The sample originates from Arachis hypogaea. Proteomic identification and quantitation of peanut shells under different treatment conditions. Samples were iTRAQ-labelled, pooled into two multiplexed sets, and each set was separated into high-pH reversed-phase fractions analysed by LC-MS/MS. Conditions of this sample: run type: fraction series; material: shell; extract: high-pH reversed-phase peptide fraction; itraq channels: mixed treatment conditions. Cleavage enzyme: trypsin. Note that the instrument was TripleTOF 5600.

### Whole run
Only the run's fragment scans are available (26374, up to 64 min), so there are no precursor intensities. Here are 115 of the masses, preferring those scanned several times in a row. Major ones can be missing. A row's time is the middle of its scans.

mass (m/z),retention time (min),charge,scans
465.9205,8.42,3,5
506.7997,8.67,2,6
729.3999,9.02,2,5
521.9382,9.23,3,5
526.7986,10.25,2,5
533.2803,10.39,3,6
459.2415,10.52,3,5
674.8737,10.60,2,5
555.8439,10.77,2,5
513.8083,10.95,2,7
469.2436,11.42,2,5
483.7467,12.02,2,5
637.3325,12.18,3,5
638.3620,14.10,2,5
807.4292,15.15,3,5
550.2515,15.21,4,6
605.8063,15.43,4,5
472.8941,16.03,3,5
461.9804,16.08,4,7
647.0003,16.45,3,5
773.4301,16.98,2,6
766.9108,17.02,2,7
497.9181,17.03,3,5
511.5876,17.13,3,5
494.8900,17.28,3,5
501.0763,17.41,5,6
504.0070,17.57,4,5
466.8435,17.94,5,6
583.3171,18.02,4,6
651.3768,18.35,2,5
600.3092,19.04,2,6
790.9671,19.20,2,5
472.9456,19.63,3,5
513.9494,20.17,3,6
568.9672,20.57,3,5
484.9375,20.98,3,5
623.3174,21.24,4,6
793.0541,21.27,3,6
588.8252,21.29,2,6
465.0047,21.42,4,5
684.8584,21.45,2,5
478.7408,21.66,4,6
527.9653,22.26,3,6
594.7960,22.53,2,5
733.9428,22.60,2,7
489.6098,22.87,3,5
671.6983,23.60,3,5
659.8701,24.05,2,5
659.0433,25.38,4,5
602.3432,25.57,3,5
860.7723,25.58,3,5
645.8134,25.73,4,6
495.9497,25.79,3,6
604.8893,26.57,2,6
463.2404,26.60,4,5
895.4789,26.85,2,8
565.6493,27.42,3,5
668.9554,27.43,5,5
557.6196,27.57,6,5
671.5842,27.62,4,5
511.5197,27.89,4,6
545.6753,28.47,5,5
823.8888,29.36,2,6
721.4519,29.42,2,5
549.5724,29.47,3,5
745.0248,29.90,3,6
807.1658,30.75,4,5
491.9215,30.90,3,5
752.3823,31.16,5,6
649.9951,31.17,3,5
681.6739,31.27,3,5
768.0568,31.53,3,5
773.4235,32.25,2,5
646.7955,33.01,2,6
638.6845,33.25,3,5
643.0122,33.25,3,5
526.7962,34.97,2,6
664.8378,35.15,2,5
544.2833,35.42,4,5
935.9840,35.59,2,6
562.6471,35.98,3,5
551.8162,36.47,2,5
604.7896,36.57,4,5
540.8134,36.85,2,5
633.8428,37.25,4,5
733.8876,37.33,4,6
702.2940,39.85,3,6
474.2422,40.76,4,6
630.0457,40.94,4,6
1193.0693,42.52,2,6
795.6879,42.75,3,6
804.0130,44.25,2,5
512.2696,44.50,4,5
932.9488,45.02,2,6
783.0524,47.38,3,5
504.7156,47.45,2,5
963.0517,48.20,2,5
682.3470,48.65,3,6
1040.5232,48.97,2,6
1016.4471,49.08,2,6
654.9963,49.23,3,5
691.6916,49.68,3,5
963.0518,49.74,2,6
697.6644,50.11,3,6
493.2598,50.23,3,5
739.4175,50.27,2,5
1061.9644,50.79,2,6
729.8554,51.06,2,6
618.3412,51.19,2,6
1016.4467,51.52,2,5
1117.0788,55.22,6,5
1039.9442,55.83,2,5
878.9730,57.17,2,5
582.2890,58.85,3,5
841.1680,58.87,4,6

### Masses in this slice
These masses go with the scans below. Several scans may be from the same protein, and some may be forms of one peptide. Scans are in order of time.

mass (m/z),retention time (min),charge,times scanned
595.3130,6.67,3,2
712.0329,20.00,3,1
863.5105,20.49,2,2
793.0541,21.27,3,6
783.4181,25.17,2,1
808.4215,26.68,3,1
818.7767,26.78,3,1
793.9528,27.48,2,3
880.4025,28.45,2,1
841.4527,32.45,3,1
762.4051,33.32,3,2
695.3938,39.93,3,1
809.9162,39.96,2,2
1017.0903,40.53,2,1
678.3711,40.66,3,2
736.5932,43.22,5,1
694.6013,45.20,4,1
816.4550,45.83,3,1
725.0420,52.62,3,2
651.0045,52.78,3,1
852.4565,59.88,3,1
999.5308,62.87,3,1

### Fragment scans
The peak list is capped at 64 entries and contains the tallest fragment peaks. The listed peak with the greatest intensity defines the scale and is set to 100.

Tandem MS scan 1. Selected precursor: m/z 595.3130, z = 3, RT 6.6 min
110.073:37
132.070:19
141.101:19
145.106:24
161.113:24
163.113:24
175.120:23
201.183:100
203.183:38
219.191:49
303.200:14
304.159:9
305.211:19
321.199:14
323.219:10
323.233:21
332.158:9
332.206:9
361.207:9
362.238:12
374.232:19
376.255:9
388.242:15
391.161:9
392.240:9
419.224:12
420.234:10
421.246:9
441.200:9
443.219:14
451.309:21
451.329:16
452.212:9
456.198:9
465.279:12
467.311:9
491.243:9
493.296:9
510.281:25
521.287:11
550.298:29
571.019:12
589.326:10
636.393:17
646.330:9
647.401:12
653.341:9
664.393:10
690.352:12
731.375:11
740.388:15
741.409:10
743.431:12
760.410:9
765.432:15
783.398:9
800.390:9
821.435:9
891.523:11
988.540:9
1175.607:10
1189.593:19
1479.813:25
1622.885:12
Ranking: unidentified

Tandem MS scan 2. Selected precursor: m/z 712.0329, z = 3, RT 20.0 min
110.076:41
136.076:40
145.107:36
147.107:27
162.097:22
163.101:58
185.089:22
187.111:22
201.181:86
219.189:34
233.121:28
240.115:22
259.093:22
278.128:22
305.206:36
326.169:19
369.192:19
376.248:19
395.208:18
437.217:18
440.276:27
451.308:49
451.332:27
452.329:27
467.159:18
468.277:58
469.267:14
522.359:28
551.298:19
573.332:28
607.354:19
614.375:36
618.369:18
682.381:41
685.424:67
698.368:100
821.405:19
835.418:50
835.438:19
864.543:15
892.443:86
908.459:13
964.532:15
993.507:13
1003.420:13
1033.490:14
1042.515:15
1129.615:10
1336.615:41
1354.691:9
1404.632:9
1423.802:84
Ranking:
  (itraq8)-YTEHGISEDLAYK(itraq8) (confidence 99%)
From: Ketol-acid reductoisomerase, chloroplastic (Ahy_B02g057799, A0A445ADB6)
Peak identities: Y immonium 136.08, int EHGI 437.22, a(1) 440.28, b(1) 468.28, y(2) 614.38, y(3) 685.42, b(3) 698.37, b(4) 835.42, b(5) 892.44, y(7) 1129.62, b(9) 1336.62

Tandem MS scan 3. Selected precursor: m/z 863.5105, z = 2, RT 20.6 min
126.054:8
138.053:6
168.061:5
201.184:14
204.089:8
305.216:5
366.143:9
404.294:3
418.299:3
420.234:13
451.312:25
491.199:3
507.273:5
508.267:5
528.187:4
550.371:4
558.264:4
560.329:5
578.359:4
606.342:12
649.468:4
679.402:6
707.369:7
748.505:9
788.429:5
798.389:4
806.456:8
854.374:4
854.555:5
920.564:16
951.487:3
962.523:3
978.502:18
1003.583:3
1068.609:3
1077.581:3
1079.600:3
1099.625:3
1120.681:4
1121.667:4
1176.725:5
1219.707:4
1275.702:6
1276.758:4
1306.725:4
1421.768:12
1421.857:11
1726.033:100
Ranking:
  (itraq8)-DSVTVGDVVVK(itraq8) (confidence 99%)
From: Aspartic proteinase (Ahy_A09g045024, A0A445BLC4)
Peak identities: b(1) 420.23, y(1) 451.31, b(2) 507.27, b(3) 606.34, b(5) 806.46, y(6) 920.56, b(7) 978.50, b(8) 1077.58, y(8) 1120.68, b(10) 1275.70

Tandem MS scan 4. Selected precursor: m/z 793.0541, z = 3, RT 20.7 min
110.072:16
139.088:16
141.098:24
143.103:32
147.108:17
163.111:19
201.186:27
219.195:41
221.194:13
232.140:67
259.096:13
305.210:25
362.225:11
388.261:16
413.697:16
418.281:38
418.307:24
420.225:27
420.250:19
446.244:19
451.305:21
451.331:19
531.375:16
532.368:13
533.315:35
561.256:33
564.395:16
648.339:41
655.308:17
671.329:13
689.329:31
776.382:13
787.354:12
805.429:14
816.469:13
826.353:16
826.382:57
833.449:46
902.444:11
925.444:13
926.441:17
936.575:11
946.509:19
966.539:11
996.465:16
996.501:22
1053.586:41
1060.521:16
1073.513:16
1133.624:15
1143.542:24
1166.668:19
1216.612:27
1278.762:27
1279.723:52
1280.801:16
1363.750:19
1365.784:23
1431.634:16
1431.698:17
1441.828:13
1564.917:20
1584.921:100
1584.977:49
Ranking:
  (itraq8)-DIN(deam)GAGINSSFAVHQDVDGR (confidence 99%)
From: Ketol-acid reductoisomerase, chloroplastic (Ahy_B02g057799, A0A445ADB6)
Peak identities: H immonium 110.07, y(2) 232.14, intact tag 305.21, y(7)^2 413.70, y(4) 446.24, b(2) 533.32, y(5) 561.26, b(3) 648.34, y(6) 689.33, y(7) 826.38, y(8) 925.44, b(7) 946.51, y(9) 996.50, b(18)^2 1073.51, y(10) 1143.54, b(10)-H2O 1216.61, y(13) 1431.63

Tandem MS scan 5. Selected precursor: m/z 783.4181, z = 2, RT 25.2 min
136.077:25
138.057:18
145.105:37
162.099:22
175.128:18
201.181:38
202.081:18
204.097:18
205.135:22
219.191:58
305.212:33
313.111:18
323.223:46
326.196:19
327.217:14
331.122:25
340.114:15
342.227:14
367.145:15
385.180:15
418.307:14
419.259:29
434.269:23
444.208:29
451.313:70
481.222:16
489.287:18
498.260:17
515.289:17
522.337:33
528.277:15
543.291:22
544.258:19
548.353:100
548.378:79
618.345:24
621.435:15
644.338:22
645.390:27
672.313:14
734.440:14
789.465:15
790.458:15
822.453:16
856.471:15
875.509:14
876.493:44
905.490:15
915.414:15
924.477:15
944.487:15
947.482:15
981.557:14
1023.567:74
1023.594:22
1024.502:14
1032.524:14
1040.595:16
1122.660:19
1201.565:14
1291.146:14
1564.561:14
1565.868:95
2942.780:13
Ranking:
  SGGELVFGGVDPK(itraq8) (confidence 99%)
From: Aspartic proteinase (Ahy_A09g045024, A0A445BLC4)
Peak identities: b(3) 202.08, intact tag 305.21, b(4)-H2O 313.11, b(4) 331.12, b(5) 444.21, y(1) 451.31, y(2) 548.38, y(3)-H2O 645.39, y(6) 876.49, y(7) 1023.57, y(8) 1122.66

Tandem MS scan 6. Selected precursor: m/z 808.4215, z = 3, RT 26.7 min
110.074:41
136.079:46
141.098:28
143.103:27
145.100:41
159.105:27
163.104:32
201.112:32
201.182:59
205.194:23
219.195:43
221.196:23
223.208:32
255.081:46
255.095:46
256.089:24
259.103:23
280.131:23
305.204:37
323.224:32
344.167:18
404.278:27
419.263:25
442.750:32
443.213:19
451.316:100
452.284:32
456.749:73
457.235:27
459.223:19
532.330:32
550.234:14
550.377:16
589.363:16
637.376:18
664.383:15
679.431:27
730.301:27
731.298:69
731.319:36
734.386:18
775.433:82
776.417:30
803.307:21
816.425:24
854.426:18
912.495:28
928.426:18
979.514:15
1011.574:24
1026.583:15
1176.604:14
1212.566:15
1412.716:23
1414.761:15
Ranking:
  (itraq8)-NLGADHVFTENELEVK(itraq8) (confidence 99%)
From: Enoyl-[acyl-carrier-protein] reductase, mitochondrial (Ahy_A08g039246, A0A445BVQ2)
Peak identities: H immonium 110.07, b(1) 419.26, y(1) 451.32, y(5)-H2O^2 452.28, b(6)^2 456.75, b(2) 532.33, y(2) 550.38, b(3) 589.36, y(3) 679.43, b(5) 775.43, y(11)-NH3^2 816.43, b(6) 912.50

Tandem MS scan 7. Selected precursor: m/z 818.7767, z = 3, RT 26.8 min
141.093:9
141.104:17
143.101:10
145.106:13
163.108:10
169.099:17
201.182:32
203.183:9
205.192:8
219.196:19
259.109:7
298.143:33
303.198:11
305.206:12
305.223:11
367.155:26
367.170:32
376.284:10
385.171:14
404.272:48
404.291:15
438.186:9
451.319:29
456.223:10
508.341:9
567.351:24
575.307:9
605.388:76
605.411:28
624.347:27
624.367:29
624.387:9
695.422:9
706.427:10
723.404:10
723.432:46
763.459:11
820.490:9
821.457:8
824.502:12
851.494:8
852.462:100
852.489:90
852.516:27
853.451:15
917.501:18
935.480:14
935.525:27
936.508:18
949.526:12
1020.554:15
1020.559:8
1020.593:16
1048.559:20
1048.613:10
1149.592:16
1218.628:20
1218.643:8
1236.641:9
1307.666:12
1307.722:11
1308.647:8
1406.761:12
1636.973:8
Ranking:
  (itraq8)-VYGVEPAESAVLN(deam)GGTPGK(itraq8) (confidence 80%)
  (itraq8)-VYGVEPAESAVLNGGTPGK(itraq8) via the M+1 peak (confidence 15%)
From: Cysteine synthase (Ahy_B09g096744, A0A444XM16)
Peak identities for the first candidate: int PA 169.10, y(3)^2 303.20, a(1) 376.28, int PAES 385.17, y(1) 451.32, y(2) 508.34, b(2) 567.35, y(3) 605.39, b(3) 624.37, y(4) 706.43, b(4) 723.43, y(5) 763.46, y(6) 820.49, b(5) 852.49, y(7)-H2O 917.50, y(17)-H2O^2 935.48, y(7) 935.53, b(6) 949.53, b(7) 1020.56, y(8) 1048.61, b(8) 1149.59, b(9)-H2O 1218.63, b(9) 1236.64, b(10) 1307.67, b(11) 1406.76

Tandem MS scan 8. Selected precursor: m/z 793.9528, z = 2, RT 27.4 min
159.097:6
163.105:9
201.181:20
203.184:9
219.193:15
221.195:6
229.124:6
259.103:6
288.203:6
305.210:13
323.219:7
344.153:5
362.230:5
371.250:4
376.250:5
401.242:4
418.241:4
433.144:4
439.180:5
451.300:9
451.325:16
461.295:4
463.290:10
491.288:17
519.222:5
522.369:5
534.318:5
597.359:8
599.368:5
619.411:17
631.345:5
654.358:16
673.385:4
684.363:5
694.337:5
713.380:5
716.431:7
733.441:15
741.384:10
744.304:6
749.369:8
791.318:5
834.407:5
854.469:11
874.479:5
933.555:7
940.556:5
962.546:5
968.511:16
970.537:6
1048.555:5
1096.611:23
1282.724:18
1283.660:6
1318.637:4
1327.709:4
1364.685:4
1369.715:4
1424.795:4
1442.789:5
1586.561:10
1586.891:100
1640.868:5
Ranking:
  (itraq8)-WYSLNPAK(itraq8) (confidence 99%)
From: ACT domain-containing protein (Ahy_B03g068763, A0A445AAT5)
Peak identities: intact tag 305.21, y(1) 451.33, a(1) 463.29, b(1) 491.29, y(3) 619.41, b(2) 654.36, a(3) 713.38, y(4)-NH3 716.43, y(4) 733.44, b(3) 741.38, b(4) 854.47, y(6) 933.56, b(5) 968.51, b(6)-NH3 1048.56, y(7) 1096.61

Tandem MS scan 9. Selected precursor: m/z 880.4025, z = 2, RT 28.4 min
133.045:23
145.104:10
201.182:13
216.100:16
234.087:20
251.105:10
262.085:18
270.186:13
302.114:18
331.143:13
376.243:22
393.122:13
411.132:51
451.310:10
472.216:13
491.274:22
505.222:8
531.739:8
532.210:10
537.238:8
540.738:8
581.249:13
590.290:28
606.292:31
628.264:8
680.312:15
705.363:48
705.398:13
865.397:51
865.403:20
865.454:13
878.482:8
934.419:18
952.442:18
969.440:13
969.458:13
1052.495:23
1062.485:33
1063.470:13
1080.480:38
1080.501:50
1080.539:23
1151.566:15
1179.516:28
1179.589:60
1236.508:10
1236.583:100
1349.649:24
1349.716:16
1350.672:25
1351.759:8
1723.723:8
Ranking:
  (itraq8)-ADDVC(cam)SQVGLC(cam)TM (confidence 99%)
From: Aspartic proteinase (Ahy_A09g045024, A0A445BLC4)
Peak identities: int C(cam)T-CO 234.09, y(2) 251.11, int C(cam)T 262.09, int GLC(cam) 331.14, b(1) 376.24, y(3)-H2O 393.12, y(3) 411.13, b(2) 491.27, y(5) 581.25, b(3) 606.29, y(6) 680.31, b(4) 705.36, b(5) 865.40, b(6)-H2O 934.42, b(6) 952.44, a(7) 1052.50, b(7)-H2O 1062.49, b(7)-NH3 1063.47, b(7) 1080.50, b(9) 1236.58, b(10) 1349.65

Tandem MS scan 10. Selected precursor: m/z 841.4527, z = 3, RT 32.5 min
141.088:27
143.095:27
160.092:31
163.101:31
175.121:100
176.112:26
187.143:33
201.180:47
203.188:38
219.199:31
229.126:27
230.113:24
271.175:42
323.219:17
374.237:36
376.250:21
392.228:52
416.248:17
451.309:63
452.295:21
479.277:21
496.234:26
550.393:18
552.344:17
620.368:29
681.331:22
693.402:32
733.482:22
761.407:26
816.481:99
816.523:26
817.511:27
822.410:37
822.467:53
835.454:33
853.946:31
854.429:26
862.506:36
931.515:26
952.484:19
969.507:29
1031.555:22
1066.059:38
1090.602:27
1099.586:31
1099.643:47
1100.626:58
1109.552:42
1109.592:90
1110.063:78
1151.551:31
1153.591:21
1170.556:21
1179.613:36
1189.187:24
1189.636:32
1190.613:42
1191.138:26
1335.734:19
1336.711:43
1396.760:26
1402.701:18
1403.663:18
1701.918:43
Ranking:
  (itraq8)-SSTLEFNSPRPADSVTGALLR (confidence 75%)
From: Peptidase A1 domain-containing protein (Ahy_B05g074976, A0A444Z098), if the peptide is right
Peak identities: y(1) 175.12, int TGA 230.11, y(2)-NH3 271.18, b(2) 479.28, b(4) 693.40, y(8) 816.48, b(5) 822.47, prec-H2O^3 835.45, b(13)^2 853.95, y(9) 931.52, b(6) 969.51, y(20)^2 1066.06, b(19)-NH3^2 1109.55, b(19)-NH3^2+i 1110.06, b(8)-NH3 1153.59, y(13)-NH3 1335.73

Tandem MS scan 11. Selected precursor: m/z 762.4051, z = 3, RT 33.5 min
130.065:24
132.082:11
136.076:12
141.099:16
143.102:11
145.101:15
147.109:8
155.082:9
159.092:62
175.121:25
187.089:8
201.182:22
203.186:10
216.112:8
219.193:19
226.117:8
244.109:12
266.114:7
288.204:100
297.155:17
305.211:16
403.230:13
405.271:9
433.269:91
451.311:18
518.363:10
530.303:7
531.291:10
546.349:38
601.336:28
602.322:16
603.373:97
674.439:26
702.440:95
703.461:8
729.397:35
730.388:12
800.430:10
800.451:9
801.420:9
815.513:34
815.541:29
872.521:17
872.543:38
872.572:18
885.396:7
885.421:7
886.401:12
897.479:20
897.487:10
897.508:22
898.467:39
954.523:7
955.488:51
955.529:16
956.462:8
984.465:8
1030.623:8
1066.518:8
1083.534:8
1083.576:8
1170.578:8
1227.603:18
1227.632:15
Ranking:
  (itraq8)-QIGVIGWGSQGPAQAQN(deam)LR (confidence 98%)
From: Ketol-acid reductoisomerase, chloroplastic (Ahy_B02g057799, A0A445ADB6)
Peak identities: int GP 155.08, W immonium 159.09, y(1) 175.12, int GW-CO 216.11, int GPA 226.12, int GW 244.11, y(2) 288.20, int PAQ 297.16, intact tag 305.21, y(3) 403.23, a(1) 405.27, b(1) 433.27, a(2) 518.36, y(4) 531.29, b(2) 546.35, y(5) 602.32, b(3) 603.37, b(4) 702.44, y(6) 730.39, y(7) 801.42, b(5) 815.54, b(6) 872.54, y(8) 898.47, y(9) 955.49, y(10)-NH3 1066.52, y(10) 1083.53, y(11) 1170.58, y(12) 1227.60

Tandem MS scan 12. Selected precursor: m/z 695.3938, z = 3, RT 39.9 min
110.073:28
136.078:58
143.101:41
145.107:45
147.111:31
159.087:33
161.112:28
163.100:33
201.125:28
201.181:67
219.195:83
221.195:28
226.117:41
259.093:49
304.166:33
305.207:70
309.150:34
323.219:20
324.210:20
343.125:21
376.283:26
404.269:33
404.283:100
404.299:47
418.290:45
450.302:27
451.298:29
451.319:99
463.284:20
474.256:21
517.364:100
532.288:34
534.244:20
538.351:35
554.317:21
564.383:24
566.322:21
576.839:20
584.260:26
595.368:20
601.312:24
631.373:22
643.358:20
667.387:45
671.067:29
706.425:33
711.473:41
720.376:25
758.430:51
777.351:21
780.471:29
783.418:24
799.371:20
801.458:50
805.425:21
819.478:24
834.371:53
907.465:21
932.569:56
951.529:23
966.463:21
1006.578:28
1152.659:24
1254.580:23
Ranking:
  (itraq8)-LVQSSIPQFLESK(itraq8) (confidence 90%)
  (itraq8)-LVQSSIPQFIESK(itraq8) (confidence 5%)
From: red chlorophyll catabolite reductase (Ahy_B07g088838, A0A444YFJ2)
Peak identities for the first candidate: b(1) 418.29, y(1) 451.32, b(2) 517.36, y(2) 538.35, y(7)^2 576.84, y(3) 667.39, y(4) 780.47, b(5) 819.48, b(6) 932.57, y(7) 1152.66

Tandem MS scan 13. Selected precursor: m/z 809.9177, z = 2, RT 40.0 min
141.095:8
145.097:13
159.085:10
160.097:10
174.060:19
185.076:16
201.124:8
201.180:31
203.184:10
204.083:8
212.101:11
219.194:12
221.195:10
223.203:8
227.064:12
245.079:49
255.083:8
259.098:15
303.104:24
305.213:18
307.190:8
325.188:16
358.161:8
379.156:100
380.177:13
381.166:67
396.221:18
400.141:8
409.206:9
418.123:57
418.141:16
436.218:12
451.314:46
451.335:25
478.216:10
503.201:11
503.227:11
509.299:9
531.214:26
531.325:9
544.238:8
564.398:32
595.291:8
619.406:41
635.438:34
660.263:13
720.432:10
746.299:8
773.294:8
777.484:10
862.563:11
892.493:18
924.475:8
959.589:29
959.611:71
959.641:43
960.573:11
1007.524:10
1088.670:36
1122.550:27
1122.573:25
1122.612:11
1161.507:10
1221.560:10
Ranking:
  (ac)-MEDIEPNLAIK(itraq8) (confidence 99%)
From: Cysteine synthase (Ahy_B09g096744, A0A444XM16)
Peak identities: b(1) 174.06, b(2) 303.10, intact tag 305.21, int PNL 325.19, int EDI 358.16, int PNLA 396.22, b(3) 418.12, y(1) 451.31, b(4) 531.21, y(2) 564.40, y(3) 635.44, b(5) 660.26, y(5) 862.56, y(6) 959.61, y(7) 1088.67

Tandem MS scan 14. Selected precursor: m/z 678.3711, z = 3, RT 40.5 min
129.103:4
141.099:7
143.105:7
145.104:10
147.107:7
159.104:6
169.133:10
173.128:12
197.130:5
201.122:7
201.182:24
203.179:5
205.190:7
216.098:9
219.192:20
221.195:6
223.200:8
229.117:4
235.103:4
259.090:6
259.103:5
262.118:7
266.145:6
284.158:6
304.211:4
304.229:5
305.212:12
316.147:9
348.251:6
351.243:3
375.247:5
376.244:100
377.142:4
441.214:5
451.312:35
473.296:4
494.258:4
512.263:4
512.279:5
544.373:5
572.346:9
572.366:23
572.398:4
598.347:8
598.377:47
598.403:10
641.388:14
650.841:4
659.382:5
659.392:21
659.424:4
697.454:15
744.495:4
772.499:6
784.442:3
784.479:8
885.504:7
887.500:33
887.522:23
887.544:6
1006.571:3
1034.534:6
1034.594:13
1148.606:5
Ranking:
  (itraq8)-APVSLDFNTSVFK(itraq8) (confidence 99%)
From: a variant or close relative of Ketol-acid reductoisomerase, chloroplastic (Ahy_B02g057799, A0A445ADB6)
Peak identities: int SL-CO 173.13, int SL 201.12, int LD 229.12, int PVS-H2O 266.15, int PVS 284.16, intact tag 305.21, int SLD 316.15, a(1) 348.25, b(1) 376.24, int DFN 377.14, y(1) 451.31, b(2) 473.30, int PVSLD 512.26, a(3) 544.37, b(3) 572.37, y(2) 598.38, b(4)-H2O 641.39, b(4) 659.39, y(3) 697.45, b(5) 772.50, y(4) 784.48, b(6) 887.52, a(7) 1006.57, b(7) 1034.59, b(8) 1148.61

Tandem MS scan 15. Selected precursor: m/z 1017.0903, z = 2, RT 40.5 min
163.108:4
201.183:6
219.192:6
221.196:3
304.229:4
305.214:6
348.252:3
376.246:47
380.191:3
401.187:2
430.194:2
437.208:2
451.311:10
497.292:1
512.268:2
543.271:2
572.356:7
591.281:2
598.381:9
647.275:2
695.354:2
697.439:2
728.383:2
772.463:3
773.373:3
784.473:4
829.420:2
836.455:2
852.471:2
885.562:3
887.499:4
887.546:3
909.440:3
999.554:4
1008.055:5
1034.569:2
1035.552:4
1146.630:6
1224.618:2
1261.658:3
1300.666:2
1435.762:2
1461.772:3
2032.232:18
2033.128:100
The same neutral mass as scan 14, at another charge and at about the same time. Recurring here: that scan's b(1), b(3), y(1), y(2), y(3) and y(4).
Ranking:
  (itraq8)-APVSLDFNTSVFK(itraq8) (confidence 99%)
From: a variant or close relative of Ketol-acid reductoisomerase, chloroplastic (Ahy_B02g057799, A0A445ADB6)
Peak identities: a(1) 348.25, b(1) 376.25, y(1) 451.31, int PVSLD 512.27, b(3) 572.36, y(2) 598.38, y(3) 697.44, y(4) 784.47, b(6) 887.50, y(6) 999.55, prec-H2O^2 1008.06, b(7) 1034.57, y(7) 1146.63, y(8) 1261.66, b(11) 1435.76, y(10) 1461.77, prec 2033.13

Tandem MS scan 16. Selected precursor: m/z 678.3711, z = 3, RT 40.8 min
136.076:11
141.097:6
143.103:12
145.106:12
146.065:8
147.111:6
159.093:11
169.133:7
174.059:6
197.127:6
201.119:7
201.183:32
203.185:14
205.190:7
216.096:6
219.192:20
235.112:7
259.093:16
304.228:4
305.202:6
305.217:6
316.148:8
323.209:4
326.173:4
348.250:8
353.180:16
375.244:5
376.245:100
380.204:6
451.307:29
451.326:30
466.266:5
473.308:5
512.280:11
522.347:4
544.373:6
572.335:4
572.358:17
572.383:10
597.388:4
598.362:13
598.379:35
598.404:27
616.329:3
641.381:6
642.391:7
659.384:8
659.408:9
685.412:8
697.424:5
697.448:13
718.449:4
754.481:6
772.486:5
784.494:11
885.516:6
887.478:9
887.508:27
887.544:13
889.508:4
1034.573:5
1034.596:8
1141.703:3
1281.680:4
The same precursor as scan 14 and at about the same time. Shared peaks include that scan's b(2), b(4), b(5), b(6), b(7), y(2), y(3) and y(4).
Ranking:
  (itraq8)-APVSLDFNTSVFK(itraq8) (confidence 99%)
From: a variant or close relative of Ketol-acid reductoisomerase, chloroplastic (Ahy_B02g057799, A0A445ADB6)
Peak identities: int SLD 316.15, a(1) 348.25, b(1) 376.25, y(1) 451.33, b(2) 473.31, a(3) 544.37, y(2) 598.38, b(4)-H2O 641.38, b(4) 659.41, y(3) 697.45, b(5)-H2O 754.48, b(5) 772.49, y(4) 784.49, b(6) 887.51, b(7) 1034.57

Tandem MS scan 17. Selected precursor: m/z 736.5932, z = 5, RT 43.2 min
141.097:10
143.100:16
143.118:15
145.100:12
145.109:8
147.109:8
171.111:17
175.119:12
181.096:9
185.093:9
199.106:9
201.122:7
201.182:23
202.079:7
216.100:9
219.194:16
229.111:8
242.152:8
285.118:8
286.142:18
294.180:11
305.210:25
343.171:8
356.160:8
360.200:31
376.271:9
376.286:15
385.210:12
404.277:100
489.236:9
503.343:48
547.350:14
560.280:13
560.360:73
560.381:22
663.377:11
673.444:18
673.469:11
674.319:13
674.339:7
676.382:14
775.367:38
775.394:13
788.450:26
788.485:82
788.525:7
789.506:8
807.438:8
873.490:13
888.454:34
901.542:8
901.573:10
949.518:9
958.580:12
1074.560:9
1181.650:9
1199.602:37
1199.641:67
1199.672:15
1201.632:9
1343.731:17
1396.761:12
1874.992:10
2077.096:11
Ranking:
  (itraq8)-VVGIDLGTTNSAVAAMEGGK(itraq8)PTIITNAEGQR (confidence 99%)
From: Uncharacterized protein (Ahy_B04g069270, A0A444ZC42)
Peak identities: int GI-CO 143.12, int GI 171.11, y(1) 175.12, int PT-H2O 181.10, int PT 199.11, intact tag 305.21, y(3)-NH3 343.17, y(3) 360.20, a(1) 376.29, int VGID 385.21, b(1) 404.28, y(4) 489.24, b(2) 503.34, int GGK(itraq8) 547.35, y(5) 560.28, b(3) 560.38, b(4) 673.44, y(6) 674.32, y(7) 775.37, b(5) 788.49, y(14)^2 873.49, y(8) 888.45, b(6) 901.57, b(7) 958.58, y(18)^2 1074.56, y(11)-H2O 1181.65, y(11) 1199.64, b(11)-H2O 1343.73, y(15) 1874.99, y(17) 2077.10

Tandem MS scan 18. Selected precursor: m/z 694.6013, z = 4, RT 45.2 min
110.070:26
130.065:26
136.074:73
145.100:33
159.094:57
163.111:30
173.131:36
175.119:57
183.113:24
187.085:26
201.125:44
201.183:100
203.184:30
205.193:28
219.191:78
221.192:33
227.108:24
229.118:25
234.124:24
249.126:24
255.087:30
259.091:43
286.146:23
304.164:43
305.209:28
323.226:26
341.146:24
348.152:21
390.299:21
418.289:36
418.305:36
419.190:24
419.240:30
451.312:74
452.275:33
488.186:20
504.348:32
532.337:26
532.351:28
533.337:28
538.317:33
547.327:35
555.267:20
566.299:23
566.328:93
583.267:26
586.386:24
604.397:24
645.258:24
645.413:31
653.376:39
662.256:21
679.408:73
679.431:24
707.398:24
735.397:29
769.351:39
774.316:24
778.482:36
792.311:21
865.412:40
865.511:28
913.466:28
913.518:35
Ranking:
  (itraq8)-FNIVSPGADM(ox)SIYFPYSDK(itraq8) (confidence 85%)
From: Sucrose synthase (Ahy_B06g080596, A0A444YIE4)
Peak identities: Y immonium 136.07, int PGAD 341.15, y(1) 451.31, b(1) 452.28, b(2) 566.33, y(3) 653.38, b(3) 679.41, b(4) 778.48, b(5) 865.51

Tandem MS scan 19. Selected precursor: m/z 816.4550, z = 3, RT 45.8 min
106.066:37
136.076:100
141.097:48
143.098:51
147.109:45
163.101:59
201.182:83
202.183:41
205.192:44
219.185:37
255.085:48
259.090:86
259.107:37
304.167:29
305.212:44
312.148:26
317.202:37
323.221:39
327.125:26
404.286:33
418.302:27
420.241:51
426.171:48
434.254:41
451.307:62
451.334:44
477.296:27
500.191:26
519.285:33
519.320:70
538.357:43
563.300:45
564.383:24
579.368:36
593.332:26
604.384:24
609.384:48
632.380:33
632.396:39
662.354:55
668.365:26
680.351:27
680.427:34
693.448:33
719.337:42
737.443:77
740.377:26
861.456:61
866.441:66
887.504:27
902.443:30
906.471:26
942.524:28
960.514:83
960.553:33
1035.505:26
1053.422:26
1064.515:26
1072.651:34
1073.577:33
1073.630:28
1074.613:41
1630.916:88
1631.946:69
Ranking:
  (itraq8)-VDLPSSGIIYFDVGAASK(itraq8) (confidence 90%)
From: DUF538 family protein (Ahy_A02g009149, A0A445EFX4)
Peak identities: Y immonium 136.08, intact tag 305.21, b(1) 404.29, y(2) 538.36, y(3) 609.38, b(3) 632.40, y(4) 680.43, y(5) 737.44, b(7)-H2O 942.52, b(7) 960.51, b(8) 1073.63

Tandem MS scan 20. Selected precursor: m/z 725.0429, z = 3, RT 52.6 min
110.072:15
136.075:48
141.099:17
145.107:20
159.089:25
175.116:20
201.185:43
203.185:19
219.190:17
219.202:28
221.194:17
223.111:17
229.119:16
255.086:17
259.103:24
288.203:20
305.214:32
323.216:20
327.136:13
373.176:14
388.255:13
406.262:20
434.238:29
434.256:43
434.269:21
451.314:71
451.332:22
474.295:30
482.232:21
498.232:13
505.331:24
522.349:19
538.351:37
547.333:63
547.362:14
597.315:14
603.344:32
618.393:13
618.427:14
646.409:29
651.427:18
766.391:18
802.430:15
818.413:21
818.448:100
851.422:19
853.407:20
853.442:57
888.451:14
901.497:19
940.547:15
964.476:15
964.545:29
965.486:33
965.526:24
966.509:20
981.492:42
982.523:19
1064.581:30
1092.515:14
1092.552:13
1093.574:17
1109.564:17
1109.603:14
Ranking:
  (itraq8)-EIVGDFVQQSYESVLR (confidence 99%)
From: USP domain-containing protein (Ahy_B01g057056, A0A445B094)
Peak identities: Y immonium 136.08, y(1) 175.12, y(2) 288.20, intact tag 305.21, a(1) 406.26, b(1) 434.26, y(4) 474.30, b(2) 547.33, y(5) 603.34, b(3) 646.41, b(5) 818.45, y(7) 853.44, y(8)-NH3 964.48, b(6) 965.53, y(8) 981.49, b(7) 1064.58, y(9)-NH3 1092.52, y(9) 1109.56

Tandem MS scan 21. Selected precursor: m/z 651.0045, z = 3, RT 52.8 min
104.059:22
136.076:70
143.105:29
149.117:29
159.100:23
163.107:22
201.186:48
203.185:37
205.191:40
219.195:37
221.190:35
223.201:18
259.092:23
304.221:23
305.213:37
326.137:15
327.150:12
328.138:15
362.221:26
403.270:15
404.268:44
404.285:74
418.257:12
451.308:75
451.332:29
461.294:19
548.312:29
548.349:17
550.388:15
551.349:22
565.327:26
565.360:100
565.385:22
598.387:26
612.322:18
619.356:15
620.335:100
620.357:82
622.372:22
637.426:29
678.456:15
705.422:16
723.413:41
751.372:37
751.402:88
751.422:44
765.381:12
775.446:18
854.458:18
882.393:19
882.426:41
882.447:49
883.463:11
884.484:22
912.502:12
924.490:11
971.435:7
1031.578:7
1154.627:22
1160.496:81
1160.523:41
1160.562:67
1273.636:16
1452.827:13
Ranking:
  (itraq8)-VTDMMYDLINK(itraq8) (confidence 99%)
From: ACT domain-containing protein (Ahy_B03g068763, A0A445AAT5)
Peak identities: Y immonium 136.08, intact tag 305.21, b(1) 404.29, y(2)-NH3 548.35, y(2) 565.36, b(3) 620.36, y(3) 678.46, a(4) 723.41, b(4) 751.40, y(10)-H2O^2 765.38, b(5) 882.45, b(7) 1160.52, b(8) 1273.64

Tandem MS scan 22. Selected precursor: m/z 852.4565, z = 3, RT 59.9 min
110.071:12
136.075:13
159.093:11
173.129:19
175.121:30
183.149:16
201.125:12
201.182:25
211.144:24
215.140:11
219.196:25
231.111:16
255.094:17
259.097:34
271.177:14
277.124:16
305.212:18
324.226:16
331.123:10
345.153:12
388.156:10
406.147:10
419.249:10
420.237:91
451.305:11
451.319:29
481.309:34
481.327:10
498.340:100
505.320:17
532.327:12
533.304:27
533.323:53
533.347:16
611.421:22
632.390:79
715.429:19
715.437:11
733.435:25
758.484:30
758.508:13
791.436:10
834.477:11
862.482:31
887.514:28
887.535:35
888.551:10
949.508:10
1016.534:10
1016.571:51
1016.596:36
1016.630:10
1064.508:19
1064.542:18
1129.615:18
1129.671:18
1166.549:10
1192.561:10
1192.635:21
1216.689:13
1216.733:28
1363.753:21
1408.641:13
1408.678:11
Ranking:
  (itraq8)-DIVTESDQFSIEEFIPLLR (confidence 99%)
From: Vacuolar protein 14 C-terminal Fig4-binding domain-containing protein (Ahy_B03g062460, A0A444ZUB6)
Peak identities: y(1) 175.12, int IP-CO 183.15, int IP 211.14, y(2)-NH3 271.18, intact tag 305.21, int IPL 324.23, int SDQ 331.12, b(1) 420.24, y(4)-NH3 481.31, y(4) 498.34, a(2) 505.32, b(2) 533.32, y(5) 611.42, b(3) 632.39, b(4)-H2O 715.43, b(4) 733.44, y(6) 758.48, b(5) 862.48, y(7) 887.54, b(6) 949.51, y(8) 1016.57, b(7) 1064.54, y(9) 1129.67, y(10) 1216.69, y(11) 1363.75, b(10)-H2O 1408.68

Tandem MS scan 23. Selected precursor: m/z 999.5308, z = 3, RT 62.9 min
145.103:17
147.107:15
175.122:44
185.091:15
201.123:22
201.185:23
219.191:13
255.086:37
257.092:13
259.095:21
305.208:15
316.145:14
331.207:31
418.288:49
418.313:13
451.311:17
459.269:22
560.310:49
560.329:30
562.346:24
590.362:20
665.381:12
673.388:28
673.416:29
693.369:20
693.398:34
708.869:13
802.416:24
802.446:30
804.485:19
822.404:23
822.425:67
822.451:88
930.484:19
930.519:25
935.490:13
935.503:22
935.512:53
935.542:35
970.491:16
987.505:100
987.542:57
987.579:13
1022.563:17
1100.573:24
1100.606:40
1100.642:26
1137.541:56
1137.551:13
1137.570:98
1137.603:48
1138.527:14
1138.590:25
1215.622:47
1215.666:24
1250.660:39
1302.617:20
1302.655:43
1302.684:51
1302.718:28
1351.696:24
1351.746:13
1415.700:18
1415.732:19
Ranking:
  (itraq8)-LSGMEISDLTTELSDLGQEITQGVR (confidence 99%)
From: Transmembrane protein (Ahy_A10g048698, A0A445B5N0)
Peak identities: y(1) 175.12, int IS 201.12, intact tag 305.21, int ISD 316.15, y(3) 331.21, b(1) 418.29, y(4) 459.27, y(5) 560.31, b(3) 562.35, y(6) 673.39, b(4) 693.40, y(7) 802.45, b(5) 822.43, y(8) 930.48, b(6) 935.51, y(9)-NH3 970.49, y(9) 987.51, b(7) 1022.56, y(10) 1100.61, b(8) 1137.57, y(11) 1215.62, b(9) 1250.66, y(12) 1302.66, b(10) 1351.70, y(13) 1415.73

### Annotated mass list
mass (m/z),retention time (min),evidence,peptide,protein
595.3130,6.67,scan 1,unknown,-
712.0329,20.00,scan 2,(itraq8)-YTEHGISEDLAYK(itraq8),"Ketol-acid reductoisomerase, chloroplastic (A0A445ADB6)"
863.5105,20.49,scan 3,(itraq8)-DSVTVGDVVVK(itraq8),Aspartic proteinase (A0A445BLC4)
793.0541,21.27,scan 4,(itraq8)-DIN(deam)GAGINSSFAVHQDVDGR,"Ketol-acid reductoisomerase, chloroplastic (A0A445ADB6)"
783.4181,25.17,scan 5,SGGELVFGGVDPK(itraq8),Aspartic proteinase (A0A445BLC4)
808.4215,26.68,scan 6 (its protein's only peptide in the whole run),(itraq8)-NLGADHVFTENELEVK(itraq8),"Enoyl-[acyl-carrier-protein] reductase, mitochondrial (A0A445BVQ2) (rests on one peptide)"
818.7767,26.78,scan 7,(itraq8)-VYGVEPAESAVLN(deam)GGTPGK(itraq8) (uncertain),Cysteine synthase (A0A444XM16)
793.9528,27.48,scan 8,(itraq8)-WYSLNPAK(itraq8),ACT domain-containing protein (A0A445AAT5)
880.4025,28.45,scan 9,(itraq8)-ADDVC(cam)SQVGLC(cam)TM,Aspartic proteinase (A0A445BLC4)
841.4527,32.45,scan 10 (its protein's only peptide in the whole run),(itraq8)-SSTLEFNSPRPADSVTGALLR (uncertain),"Peptidase A1 domain-containing protein (A0A444Z098), if the peptide is right (rests on one peptide)"
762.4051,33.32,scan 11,(itraq8)-QIGVIGWGSQGPAQAQN(deam)LR,"Ketol-acid reductoisomerase, chloroplastic (A0A445ADB6)"
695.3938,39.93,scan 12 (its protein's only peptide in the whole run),(itraq8)-LVQSSIPQFLESK(itraq8),red chlorophyll catabolite reductase (A0A444YFJ2) (rests on one peptide)
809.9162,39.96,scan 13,(ac)-MEDIEPNLAIK(itraq8),Cysteine synthase (A0A444XM16)
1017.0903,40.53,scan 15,(itraq8)-APVSLDFNTSVFK(itraq8),"a variant or close relative of Ketol-acid reductoisomerase, chloroplastic (A0A445ADB6)"
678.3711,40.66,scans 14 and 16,(itraq8)-APVSLDFNTSVFK(itraq8),"a variant or close relative of Ketol-acid reductoisomerase, chloroplastic (A0A445ADB6)"
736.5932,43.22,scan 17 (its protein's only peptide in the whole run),(itraq8)-VVGIDLGTTNSAVAAMEGGK(itraq8)PTIITNAEGQR,Uncharacterized protein (A0A444ZC42) (rests on one peptide)
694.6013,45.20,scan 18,(itraq8)-FNIVSPGADM(ox)SIYFPYSDK(itraq8),Sucrose synthase (A0A444YIE4)
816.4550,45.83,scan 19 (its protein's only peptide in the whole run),(itraq8)-VDLPSSGIIYFDVGAASK(itraq8),DUF538 family protein (A0A445EFX4) (rests on one peptide)
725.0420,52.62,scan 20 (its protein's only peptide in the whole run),(itraq8)-EIVGDFVQQSYESVLR,USP domain-containing protein (A0A445B094) (rests on one peptide)
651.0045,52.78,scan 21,(itraq8)-VTDMMYDLINK(itraq8),ACT domain-containing protein (A0A445AAT5)
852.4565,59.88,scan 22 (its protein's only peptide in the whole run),(itraq8)-DIVTESDQFSIEEFIPLLR,Vacuolar protein 14 C-terminal Fig4-binding domain-containing protein (A0A444ZUB6) (rests on one peptide)
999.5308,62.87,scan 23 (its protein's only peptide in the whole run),(itraq8)-LSGMEISDLTTELSDLGQEITQGVR,Transmembrane protein (A0A445B5N0) (rests on one peptide)

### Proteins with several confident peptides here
- Scans 2, 4, 11, 14, 15 and 16: 4 peptides of Ketol-acid reductoisomerase, chloroplastic (Ahy_B02g057799, A0A445ADB6) or of its close relatives.
- Scans 3, 5 and 9: 3 peptides of Aspartic proteinase (Ahy_A09g045024, A0A445BLC4). These scans cover residues 160-170, 236-248 and 342-354 of its 508 residues.
- Scans 7 and 13: 2 peptides of Cysteine synthase (Ahy_B09g096744, A0A444XM16). These scans cover residues 1-11 and 207-225 of its 326 residues.
- Scans 8 and 21: 2 peptides of ACT domain-containing protein (Ahy_B03g068763, A0A445AAT5). These scans cover residues 132-142 and 277-284 of its 932 residues.